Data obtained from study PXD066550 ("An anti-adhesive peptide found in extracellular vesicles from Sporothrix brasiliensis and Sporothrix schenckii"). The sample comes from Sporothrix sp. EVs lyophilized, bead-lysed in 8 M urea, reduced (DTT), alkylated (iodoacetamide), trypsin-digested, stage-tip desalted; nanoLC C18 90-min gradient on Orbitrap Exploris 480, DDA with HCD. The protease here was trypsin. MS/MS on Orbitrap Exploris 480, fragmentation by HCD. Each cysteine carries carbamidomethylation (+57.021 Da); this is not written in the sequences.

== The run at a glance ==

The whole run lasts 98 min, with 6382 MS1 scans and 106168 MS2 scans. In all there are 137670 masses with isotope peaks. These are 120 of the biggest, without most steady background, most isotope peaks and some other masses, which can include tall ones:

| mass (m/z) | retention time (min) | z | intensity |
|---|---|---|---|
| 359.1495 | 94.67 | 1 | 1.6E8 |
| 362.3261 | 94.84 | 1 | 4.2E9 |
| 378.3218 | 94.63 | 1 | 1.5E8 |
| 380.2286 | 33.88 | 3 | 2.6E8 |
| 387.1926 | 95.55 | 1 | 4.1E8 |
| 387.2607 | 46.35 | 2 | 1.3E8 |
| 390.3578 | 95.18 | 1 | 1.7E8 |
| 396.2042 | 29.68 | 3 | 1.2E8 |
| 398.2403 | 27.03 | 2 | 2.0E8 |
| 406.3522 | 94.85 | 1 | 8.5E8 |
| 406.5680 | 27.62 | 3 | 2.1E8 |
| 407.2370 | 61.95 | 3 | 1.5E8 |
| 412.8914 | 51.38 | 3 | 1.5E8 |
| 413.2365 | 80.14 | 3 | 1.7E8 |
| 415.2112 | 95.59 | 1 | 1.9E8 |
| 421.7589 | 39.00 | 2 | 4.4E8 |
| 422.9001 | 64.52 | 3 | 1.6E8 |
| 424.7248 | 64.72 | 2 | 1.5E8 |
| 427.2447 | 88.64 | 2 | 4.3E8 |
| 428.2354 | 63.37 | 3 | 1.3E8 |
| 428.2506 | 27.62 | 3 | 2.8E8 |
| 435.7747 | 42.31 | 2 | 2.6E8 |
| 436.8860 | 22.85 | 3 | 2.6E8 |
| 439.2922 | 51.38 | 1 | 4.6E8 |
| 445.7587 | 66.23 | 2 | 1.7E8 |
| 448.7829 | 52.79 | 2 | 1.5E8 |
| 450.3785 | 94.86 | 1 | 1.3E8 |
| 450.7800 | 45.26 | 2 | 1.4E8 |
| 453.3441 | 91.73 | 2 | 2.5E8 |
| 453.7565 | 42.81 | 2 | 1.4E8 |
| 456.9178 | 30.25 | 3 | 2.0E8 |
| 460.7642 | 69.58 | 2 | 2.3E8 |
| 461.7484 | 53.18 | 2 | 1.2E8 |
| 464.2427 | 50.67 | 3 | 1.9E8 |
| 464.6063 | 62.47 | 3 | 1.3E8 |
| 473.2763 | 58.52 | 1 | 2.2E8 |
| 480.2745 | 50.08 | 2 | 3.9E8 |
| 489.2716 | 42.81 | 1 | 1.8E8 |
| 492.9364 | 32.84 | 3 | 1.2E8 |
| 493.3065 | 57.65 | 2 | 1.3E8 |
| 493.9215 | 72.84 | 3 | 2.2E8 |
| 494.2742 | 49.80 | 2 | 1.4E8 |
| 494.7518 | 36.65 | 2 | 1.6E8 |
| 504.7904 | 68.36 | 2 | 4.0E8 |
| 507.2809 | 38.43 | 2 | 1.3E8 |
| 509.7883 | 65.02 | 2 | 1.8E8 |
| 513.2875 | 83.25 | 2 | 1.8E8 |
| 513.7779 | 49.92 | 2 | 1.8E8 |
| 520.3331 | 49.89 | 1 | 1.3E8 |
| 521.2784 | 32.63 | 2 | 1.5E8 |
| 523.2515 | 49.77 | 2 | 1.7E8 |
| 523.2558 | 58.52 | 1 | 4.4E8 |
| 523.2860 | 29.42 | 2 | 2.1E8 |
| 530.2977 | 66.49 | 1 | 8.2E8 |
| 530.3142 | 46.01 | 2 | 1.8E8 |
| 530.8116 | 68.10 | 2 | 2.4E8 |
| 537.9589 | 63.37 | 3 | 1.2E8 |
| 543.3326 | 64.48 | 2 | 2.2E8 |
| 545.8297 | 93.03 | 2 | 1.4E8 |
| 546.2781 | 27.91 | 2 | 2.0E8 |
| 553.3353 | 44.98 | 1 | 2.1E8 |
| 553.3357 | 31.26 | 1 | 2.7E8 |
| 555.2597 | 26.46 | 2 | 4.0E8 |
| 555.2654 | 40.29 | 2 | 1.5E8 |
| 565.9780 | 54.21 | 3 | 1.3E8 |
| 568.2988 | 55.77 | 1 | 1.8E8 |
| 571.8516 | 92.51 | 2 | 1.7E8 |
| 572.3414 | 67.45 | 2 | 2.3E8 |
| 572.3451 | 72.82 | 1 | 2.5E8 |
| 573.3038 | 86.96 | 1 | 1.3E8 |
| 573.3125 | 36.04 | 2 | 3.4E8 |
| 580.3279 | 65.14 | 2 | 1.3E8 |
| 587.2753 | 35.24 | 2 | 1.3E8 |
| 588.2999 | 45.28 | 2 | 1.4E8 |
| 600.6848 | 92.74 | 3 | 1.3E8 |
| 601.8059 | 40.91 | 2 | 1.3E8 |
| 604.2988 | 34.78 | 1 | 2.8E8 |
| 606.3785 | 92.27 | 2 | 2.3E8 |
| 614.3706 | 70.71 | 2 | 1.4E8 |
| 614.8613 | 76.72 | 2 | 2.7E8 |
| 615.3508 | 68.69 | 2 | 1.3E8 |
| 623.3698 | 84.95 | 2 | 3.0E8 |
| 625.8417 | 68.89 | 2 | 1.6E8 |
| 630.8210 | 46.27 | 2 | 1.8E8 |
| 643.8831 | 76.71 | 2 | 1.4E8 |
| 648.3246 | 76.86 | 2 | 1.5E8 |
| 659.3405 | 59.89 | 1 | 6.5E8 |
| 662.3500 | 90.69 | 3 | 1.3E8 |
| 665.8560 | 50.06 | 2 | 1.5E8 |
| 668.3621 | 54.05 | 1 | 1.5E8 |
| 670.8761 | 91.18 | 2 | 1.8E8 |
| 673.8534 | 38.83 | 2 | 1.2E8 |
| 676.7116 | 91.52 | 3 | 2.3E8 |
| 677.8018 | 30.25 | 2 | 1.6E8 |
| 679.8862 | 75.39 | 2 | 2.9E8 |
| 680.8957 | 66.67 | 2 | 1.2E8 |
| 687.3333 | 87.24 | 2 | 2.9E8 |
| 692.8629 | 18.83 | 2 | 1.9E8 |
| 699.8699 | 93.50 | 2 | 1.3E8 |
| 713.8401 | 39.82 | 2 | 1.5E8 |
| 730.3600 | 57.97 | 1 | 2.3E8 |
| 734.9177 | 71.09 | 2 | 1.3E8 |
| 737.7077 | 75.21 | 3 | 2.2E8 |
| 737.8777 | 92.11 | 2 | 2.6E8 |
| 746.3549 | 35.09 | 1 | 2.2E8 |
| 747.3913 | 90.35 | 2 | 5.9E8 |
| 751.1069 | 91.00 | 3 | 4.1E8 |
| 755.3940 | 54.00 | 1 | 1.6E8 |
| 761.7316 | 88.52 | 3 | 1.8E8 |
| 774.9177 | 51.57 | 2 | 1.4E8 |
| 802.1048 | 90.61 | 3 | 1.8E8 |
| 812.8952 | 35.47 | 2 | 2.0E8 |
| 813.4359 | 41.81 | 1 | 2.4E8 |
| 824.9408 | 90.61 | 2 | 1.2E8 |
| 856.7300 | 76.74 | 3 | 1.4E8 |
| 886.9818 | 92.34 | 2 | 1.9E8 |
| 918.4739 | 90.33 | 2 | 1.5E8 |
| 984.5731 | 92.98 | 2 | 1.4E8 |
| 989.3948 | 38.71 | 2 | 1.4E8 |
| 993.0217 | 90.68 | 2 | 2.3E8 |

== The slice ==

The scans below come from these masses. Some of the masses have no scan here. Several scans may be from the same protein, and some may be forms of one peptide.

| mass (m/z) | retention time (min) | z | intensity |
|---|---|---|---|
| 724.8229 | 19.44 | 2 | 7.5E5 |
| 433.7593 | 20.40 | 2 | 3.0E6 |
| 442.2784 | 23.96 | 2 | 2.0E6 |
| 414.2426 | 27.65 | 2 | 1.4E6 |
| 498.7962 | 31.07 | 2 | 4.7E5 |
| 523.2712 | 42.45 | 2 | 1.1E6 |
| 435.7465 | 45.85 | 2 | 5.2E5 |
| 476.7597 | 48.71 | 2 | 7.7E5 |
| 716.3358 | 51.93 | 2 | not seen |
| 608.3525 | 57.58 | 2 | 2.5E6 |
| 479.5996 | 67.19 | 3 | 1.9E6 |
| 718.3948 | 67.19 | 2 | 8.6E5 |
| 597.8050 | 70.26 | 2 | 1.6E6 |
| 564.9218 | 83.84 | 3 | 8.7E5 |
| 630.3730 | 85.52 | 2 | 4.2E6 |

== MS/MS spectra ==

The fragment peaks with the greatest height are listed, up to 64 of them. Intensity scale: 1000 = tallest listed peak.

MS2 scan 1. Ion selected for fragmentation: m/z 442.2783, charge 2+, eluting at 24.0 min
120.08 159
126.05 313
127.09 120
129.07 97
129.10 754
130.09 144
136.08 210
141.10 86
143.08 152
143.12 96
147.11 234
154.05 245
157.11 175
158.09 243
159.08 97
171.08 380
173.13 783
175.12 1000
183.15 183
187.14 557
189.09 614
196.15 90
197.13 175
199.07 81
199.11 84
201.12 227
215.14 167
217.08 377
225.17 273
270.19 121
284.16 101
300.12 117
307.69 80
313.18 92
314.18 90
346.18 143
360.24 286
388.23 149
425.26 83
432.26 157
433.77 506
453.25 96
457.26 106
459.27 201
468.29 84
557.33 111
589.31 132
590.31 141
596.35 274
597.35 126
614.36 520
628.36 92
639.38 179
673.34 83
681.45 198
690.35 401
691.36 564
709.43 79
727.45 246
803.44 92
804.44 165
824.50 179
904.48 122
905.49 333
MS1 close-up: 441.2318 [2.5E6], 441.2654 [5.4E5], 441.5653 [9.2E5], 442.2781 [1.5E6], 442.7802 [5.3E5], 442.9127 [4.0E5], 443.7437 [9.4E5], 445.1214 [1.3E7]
Best match: RLPTQIR
Chance of being right: 0.70
Also possible: none
Labelled peaks:
- y1, 175.12
- y5, 614.36
- prec-NH3^2+, 433.77
- b5, 596.35
- y6, 727.45
- y1-NH3, 158.09
- y1-H2O, 157.11
- b2, 270.19
- b4, 468.29
- y5^2+, 307.69
- b6, 709.43

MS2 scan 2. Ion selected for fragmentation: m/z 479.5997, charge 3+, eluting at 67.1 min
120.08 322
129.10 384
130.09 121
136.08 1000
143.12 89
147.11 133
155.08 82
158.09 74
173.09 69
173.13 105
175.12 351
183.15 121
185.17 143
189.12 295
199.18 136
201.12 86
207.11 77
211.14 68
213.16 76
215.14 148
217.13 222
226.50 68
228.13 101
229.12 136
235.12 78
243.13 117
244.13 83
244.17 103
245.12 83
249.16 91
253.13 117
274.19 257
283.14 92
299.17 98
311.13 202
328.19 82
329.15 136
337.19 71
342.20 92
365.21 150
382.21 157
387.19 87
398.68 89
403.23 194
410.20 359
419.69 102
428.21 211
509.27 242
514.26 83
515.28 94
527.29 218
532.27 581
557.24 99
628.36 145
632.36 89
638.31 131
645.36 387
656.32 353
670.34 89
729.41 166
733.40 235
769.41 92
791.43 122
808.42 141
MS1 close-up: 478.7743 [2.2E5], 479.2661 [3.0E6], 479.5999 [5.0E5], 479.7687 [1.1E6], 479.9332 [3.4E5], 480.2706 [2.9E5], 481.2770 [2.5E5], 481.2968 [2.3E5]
Best match: LKDSLAYLEEVR isolated at M+1
Chance of being right: 0.98
Also possible: none
Labelled peaks:
- Y immonium, 136.08
- y4, 532.27
- y5, 645.36
- y1, 175.12
- y2, 274.19
- y3, 403.23
- y6, 808.42
- b7, 791.43
- int(DSLA), 387.19
- y4-H2O, 514.26
- y1-NH3, 158.09

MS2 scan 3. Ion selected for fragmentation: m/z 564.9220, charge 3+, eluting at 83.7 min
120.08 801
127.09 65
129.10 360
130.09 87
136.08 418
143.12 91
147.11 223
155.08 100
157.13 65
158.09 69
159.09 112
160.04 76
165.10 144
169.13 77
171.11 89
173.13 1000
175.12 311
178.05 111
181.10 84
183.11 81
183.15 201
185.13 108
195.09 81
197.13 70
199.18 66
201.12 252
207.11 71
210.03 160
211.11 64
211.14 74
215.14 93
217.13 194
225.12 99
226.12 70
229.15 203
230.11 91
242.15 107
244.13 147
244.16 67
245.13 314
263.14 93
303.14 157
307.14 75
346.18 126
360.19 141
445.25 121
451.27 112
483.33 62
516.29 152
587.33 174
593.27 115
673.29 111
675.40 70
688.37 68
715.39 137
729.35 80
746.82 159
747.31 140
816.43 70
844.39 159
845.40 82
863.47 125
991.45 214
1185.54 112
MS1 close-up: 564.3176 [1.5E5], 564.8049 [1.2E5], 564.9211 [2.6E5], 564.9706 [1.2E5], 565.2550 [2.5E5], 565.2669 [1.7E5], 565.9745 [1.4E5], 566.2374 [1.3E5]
Best match: SLFCGHFDYDYLR
Chance of being right: 0.99
Also possible: none
Labelled peaks:
- a2, 173.13
- F immonium, 120.08
- Y immonium, 136.08
- y1, 175.12
- b2, 201.12
- y7, 991.45
- y6, 844.39
- y11^2+, 746.82
- y9^2+, 593.27
- y3, 451.27
- y9, 1185.54
- y10^2+, 673.29
- int(GH), 195.09
- b2-H2O, 183.11
- y5, 729.35
- y1-NH3, 158.09

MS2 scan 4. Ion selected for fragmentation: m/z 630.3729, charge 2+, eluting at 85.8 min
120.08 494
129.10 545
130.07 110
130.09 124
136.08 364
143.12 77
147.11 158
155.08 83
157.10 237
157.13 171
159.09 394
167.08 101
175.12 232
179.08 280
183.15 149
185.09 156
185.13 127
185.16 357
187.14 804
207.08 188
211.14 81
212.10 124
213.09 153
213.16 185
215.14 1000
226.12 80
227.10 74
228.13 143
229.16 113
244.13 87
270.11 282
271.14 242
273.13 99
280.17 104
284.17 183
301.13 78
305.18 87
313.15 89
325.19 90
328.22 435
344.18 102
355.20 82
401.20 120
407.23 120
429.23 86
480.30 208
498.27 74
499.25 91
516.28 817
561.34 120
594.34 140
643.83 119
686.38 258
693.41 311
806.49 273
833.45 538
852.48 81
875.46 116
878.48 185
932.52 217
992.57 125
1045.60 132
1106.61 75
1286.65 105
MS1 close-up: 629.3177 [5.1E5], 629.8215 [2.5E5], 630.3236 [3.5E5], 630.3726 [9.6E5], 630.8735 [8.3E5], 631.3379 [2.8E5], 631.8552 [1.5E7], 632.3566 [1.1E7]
Best match: TLLVFGLPNTGK
Chance of being right: 0.99
Also possible: none
Labelled peaks:
- b2, 215.14
- y5, 516.28
- a2, 187.14
- y1-H2O, 129.10
- y8, 833.45
- F immonium, 120.08
- b3, 328.22
- y7, 686.38
- y9, 932.52
- y1, 147.11
- y10, 1045.60
- y1-NH3, 130.09
- y5-NH3, 499.25
- int(LPN), 325.19
- int(PNT), 313.15
- y3, 305.18
- y5-H2O, 498.27

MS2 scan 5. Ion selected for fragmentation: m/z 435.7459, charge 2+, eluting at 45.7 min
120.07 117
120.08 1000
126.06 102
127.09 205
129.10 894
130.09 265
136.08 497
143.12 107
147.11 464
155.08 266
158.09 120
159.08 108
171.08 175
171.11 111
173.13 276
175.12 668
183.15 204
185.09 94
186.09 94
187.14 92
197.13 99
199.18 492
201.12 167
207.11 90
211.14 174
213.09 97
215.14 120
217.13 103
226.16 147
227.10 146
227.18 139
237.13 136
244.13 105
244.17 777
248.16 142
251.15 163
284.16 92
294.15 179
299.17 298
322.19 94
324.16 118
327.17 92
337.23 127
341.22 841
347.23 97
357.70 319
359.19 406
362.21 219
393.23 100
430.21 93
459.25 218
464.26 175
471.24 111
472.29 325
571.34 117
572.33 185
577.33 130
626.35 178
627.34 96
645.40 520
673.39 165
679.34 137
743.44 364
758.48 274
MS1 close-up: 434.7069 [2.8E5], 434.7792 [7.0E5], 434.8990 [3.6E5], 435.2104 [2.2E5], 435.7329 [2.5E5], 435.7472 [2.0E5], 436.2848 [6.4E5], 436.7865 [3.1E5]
Best match: [+43.0058]-IHVAYPK
Chance of being right: 0.85
Also possible: none
Labelled peaks:
- a1, 129.10
- y2, 244.17
- Y immonium, 136.08
- y1, 147.11
- y6^2+, 357.70
- y1-NH3, 130.09
- b2, 294.15
- b4, 464.26
- y2-H2O, 226.16
- y5, 577.33
- int(HVAY), 471.24
- b3, 393.23

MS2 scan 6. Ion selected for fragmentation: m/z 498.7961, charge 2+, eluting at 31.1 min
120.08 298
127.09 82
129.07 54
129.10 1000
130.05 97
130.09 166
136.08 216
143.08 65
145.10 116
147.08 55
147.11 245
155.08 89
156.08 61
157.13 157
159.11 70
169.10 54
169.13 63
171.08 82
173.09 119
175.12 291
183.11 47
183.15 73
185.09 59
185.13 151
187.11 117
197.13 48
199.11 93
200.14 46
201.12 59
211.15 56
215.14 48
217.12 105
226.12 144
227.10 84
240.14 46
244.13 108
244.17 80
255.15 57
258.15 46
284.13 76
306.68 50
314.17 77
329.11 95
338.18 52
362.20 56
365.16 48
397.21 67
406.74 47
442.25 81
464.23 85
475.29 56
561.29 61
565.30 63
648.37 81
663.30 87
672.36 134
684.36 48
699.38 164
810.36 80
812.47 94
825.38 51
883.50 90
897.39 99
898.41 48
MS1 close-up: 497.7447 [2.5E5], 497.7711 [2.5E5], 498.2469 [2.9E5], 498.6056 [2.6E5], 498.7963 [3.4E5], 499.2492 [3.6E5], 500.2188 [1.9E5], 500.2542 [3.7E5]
Best match: IALSHLSGAK
Chance of being right: 0.98
Also possible: none
Labelled peaks:
- y1-H2O, 129.10
- y1, 147.11
- y1-NH3, 130.09
- y7, 699.38
- a2, 157.13
- b2, 185.13
- y8, 812.47
- y9, 883.50
- y9^2+, 442.25
- y2-NH3, 201.12
- y5, 475.29
- y4, 362.20
- int(LSH), 338.18
- y6^2+, 306.68
- y8^2+, 406.74
- y3-NH3, 258.15
- y2-H2O, 200.14

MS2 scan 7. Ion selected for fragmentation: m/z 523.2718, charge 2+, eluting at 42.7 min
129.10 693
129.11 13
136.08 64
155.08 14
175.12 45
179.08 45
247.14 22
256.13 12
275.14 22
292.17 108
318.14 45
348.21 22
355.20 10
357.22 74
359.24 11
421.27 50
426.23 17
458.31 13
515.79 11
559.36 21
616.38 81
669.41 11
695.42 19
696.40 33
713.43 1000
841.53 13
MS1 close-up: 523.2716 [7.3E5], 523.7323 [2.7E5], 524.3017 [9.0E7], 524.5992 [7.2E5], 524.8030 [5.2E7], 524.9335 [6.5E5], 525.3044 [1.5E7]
Best match: no confident match

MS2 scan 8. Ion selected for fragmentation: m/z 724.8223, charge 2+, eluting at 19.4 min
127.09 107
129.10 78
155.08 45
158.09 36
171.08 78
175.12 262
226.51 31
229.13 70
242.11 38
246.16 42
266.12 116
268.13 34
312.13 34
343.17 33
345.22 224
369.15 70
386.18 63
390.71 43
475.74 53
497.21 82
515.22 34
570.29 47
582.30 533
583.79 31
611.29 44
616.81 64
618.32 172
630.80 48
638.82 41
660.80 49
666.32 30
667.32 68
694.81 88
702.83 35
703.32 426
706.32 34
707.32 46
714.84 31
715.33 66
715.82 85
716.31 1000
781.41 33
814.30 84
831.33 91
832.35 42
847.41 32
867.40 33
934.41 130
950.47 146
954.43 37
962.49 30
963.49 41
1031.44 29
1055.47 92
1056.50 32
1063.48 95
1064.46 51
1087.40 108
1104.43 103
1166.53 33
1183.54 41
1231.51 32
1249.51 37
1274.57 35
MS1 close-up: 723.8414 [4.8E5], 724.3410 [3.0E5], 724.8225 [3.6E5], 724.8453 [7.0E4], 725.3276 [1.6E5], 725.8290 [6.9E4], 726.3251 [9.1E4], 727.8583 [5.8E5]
Best match: [+43.0058]-RADESNDASDVAR
Chance of being right: 0.90
Also possible: none
Labelled peaks:
- b6, 716.31
- y1, 175.12
- y3, 345.22
- y6, 618.32
- y9, 934.41
- b10-NH3, 1087.40
- b10, 1104.43
- y10, 1063.48
- b7, 831.33
- prec-H2O^2+, 715.82
- b7-NH3, 814.30
- b4-H2O, 497.21
- y2-NH3, 229.13
- b3-NH3, 369.15
- y7-H2O, 715.33
- b3, 386.18
- y2, 246.16
- y12, 1249.51
- y1-NH3, 158.09
- b4, 515.22
- y12-H2O, 1231.51
- y8, 847.41

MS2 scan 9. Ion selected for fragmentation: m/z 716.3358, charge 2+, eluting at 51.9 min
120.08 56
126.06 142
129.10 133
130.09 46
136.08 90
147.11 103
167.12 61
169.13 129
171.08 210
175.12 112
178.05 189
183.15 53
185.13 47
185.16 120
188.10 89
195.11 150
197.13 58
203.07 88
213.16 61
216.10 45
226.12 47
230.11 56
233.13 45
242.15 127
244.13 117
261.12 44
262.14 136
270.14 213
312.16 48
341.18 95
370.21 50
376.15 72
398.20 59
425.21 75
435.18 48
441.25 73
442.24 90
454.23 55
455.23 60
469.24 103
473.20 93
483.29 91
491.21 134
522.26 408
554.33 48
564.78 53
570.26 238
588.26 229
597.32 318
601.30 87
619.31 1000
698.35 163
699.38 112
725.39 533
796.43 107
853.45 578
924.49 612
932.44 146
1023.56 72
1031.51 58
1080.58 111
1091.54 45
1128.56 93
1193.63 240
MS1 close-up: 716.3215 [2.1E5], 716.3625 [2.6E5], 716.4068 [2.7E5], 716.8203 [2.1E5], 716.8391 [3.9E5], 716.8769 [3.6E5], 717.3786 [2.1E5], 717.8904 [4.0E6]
Best match: SDTPVDSYAFTTK
Chance of being right: 0.90
Also possible: none
Labelled peaks:
- y8, 932.44
- y1-H2O, 129.10
- y1, 147.11
- y10, 1128.56
- Y immonium, 136.08
- b2, 203.07
- y9, 1031.51
- F immonium, 120.08
- y10^2+, 564.78
- y1-NH3, 130.09

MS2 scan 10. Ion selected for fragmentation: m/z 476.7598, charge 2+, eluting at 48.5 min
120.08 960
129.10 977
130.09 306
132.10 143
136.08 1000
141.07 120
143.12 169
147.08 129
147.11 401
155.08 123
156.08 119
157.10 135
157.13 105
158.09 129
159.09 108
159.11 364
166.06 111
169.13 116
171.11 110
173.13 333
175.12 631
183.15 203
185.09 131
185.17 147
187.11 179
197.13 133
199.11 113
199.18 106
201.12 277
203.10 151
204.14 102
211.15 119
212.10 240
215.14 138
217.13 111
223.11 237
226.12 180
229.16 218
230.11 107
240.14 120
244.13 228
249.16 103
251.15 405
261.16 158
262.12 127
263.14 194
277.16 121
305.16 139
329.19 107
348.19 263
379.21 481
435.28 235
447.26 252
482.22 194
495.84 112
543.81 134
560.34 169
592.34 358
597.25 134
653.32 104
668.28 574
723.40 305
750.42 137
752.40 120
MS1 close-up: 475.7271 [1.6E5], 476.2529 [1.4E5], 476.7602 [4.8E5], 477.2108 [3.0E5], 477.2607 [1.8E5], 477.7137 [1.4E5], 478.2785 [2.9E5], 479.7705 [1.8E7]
Best match: [+43.0058]-SVYLVSNK
Chance of being right: 0.90
Also possible: none
Labelled peaks:
- Y immonium, 136.08
- y1-H2O, 129.10
- y1, 147.11
- y1-NH3, 130.09
- y6, 723.40
- y3, 348.19
- y4, 447.26
- b2-H2O, 212.10
- y2-NH3, 244.13
- y5, 560.34
- y2, 261.16
- b2, 230.11

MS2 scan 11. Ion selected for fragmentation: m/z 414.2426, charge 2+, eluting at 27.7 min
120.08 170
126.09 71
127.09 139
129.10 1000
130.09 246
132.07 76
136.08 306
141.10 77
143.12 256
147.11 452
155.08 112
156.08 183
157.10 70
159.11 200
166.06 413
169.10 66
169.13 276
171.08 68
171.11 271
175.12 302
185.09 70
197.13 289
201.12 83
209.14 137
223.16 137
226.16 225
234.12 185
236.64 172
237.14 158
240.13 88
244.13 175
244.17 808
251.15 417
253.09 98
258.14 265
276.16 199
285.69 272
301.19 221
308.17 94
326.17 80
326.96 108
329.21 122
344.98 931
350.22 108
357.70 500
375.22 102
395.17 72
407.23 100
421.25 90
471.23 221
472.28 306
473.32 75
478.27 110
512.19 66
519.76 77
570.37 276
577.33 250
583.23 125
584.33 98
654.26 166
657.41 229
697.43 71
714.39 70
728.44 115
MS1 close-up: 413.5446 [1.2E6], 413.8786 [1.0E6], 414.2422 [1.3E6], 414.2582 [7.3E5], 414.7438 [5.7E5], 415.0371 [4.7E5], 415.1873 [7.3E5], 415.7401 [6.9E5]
Against scan 5, this peptide measures about 43.01 Da lighter. Recurring here: that scan's y1, y2, y5 and y6^2+. Shifted by that mass: that scan's b2 to 251.15, b3 to 350.22, b4 to 421.25.
Best match: IHVAYPK
Chance of being right: 0.99
Also possible: none
Labelled peaks:
- y1-H2O, 129.10
- y2, 244.17
- y6^2+, 357.70
- y1, 147.11
- b2, 251.15
- Y immonium, 136.08
- y5, 577.33
- y1-NH3, 130.09
- y2-H2O, 226.16
- int(HVAY), 471.23
- a2, 223.16
- y4, 478.27
- b3, 350.22
- y3, 407.23
- int(HVA), 308.17
- b4, 421.25
- y6, 714.39

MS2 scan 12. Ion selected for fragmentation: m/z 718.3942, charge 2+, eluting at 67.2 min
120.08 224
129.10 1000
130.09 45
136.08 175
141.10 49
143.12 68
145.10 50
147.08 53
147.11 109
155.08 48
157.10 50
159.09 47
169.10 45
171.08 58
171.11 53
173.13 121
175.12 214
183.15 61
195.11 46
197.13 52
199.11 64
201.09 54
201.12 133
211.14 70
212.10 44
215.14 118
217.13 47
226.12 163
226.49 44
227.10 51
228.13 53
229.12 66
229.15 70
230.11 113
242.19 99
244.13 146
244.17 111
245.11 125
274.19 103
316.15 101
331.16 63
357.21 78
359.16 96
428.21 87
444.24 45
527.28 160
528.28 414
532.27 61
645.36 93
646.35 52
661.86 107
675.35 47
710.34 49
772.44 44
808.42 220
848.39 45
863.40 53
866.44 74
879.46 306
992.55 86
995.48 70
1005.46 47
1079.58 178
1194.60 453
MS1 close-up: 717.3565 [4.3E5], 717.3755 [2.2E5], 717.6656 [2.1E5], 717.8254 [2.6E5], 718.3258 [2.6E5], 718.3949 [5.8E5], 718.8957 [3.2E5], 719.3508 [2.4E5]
Best match: LKDSLAYLEEVR
Chance of being right: 0.99
Also possible: none
Labelled peaks:
- y10, 1194.60
- y7, 879.46
- y6, 808.42
- y1, 175.12
- y9, 1079.58
- Y immonium, 136.08
- y11^2+, 661.86
- y2, 274.19
- int(DSL), 316.15
- b2, 242.19
- y8, 992.55
- b3, 357.21
- int(KDS), 331.16
- y4, 532.27
- b4, 444.24

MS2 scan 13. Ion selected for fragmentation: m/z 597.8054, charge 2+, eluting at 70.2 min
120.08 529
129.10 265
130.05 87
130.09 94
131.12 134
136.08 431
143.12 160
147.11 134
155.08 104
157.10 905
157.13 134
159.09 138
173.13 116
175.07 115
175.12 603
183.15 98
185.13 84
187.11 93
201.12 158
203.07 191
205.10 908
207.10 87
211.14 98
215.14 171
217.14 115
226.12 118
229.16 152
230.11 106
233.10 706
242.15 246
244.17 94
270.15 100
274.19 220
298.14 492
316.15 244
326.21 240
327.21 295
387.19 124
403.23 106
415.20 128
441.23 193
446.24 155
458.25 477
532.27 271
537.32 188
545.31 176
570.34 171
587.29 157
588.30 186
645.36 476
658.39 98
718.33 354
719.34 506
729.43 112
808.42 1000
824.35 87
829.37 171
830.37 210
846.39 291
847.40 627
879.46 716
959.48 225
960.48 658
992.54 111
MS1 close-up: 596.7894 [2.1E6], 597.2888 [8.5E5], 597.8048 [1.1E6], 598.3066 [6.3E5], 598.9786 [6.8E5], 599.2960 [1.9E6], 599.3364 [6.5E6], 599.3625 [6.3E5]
Compared with scan 12, the neutral mass is about 241.18 Da lighter. Recurring here: that scan's y1, y2, y4, y6, y7 and y8. Shifted by that mass: that scan's b4 to 203.07 (b2 here).
Best match: DSLAYLEEVR
Chance of being right: 0.99
Also possible: none
Labelled peaks:
- y6, 808.42
- y7, 879.46
- y1, 175.12
- b3-H2O, 298.14
- y5, 645.36
- Y immonium, 136.08
- y4, 532.27
- b3, 316.15
- y2, 274.19
- b2, 203.07
- b4, 387.19
- a2, 175.07
- y8, 992.54
- y3, 403.23

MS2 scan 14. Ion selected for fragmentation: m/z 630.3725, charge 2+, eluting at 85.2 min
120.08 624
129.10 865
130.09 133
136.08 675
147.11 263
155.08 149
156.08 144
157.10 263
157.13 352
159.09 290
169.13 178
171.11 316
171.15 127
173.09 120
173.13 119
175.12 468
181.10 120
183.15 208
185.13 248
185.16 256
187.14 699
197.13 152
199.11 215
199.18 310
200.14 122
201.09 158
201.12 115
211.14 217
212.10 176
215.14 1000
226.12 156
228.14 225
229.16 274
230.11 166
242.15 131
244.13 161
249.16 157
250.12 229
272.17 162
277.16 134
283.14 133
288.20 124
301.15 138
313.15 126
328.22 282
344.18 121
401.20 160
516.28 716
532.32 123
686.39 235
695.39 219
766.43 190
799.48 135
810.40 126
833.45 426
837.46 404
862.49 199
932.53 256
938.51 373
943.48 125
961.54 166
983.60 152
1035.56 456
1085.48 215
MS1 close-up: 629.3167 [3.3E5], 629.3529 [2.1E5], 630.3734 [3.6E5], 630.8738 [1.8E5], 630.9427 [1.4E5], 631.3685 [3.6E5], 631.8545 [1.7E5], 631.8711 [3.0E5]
The same precursor as scan 4. Shared peaks include that scan's b2, b3, y1, y5, y7, y8 and y9.
Best match: TLLVFGLPNTGK
Chance of being right: 0.99
Also possible: none
Labelled peaks:
- b2, 215.14
- y1-H2O, 129.10
- y5, 516.28
- a2, 187.14
- F immonium, 120.08
- y8, 833.45
- b3, 328.22
- y1, 147.11
- y9, 932.53
- y7, 686.39
- b2-H2O, 197.13
- y1-NH3, 130.09
- int(PNT), 313.15

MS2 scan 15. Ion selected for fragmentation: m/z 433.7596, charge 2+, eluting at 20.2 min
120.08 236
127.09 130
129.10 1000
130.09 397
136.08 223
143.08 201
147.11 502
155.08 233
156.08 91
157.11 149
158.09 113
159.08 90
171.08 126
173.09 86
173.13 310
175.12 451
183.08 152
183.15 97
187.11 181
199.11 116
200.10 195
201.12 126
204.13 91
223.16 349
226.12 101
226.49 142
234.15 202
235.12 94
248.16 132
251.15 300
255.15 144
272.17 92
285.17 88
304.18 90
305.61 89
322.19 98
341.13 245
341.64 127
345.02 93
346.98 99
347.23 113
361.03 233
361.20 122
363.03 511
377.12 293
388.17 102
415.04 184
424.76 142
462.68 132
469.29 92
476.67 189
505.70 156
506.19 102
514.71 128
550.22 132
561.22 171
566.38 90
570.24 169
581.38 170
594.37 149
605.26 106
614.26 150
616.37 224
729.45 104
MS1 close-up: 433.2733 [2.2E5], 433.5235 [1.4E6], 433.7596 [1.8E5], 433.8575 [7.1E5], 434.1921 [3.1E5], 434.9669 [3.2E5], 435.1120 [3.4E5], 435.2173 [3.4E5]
Best match: HIAPSLTK
Chance of being right: 0.95
Also possible: none
Labelled peaks:
- y1-H2O, 129.10
- y1, 147.11
- y1-NH3, 130.09
- a2, 223.16
- b2, 251.15
- y6, 616.37
- y2, 248.16
- y7, 729.45
- b3, 322.19
- b3-H2O, 304.18

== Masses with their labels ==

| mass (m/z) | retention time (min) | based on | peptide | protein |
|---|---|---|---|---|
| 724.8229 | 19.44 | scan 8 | [+43.0058]-RADESNDASDVAR | DNA-directed RNA polymerase I subunit (A0ABP0BR37) |
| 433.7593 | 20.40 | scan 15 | HIAPSLTK | NOG1 |
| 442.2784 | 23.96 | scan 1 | RLPTQIR (uncertain) | NOG1, if the peptide is right |
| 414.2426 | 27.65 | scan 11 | IHVAYPK | NOG1 |
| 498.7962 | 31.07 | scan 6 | IALSHLSGAK | NOG1 |
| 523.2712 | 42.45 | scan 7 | no label | - |
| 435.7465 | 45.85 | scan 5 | [+43.0058]-IHVAYPK | NOG1 |
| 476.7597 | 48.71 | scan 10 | [+43.0058]-SVYLVSNK | NOG1 |
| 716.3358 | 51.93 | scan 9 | SDTPVDSYAFTTK | NOG1 |
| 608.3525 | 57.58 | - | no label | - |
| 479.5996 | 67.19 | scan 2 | LKDSLAYLEEVR isolated at M+1 | NOG1 |
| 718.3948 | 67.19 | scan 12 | LKDSLAYLEEVR | NOG1 |
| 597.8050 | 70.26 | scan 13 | DSLAYLEEVR | NOG1 |
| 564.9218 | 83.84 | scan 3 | SLFCGHFDYDYLR | NOG1 |
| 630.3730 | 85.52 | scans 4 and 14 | TLLVFGLPNTGK | NOG1 |

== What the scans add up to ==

- Scans 2, 3, 4, 5, 6, 9, 10, 11, 12, 13, 14 and 15: 9 peptides of Nucleolar GTP-binding protein 1 (NOG1, A0ABP0D289, Sporothrix eucalyptigena). These scans cover residues 93-102, 143-154, 169-180, 190-215, 282-289, 370-376 and 612-619 of its 634 residues. Scan 1 may belong here too.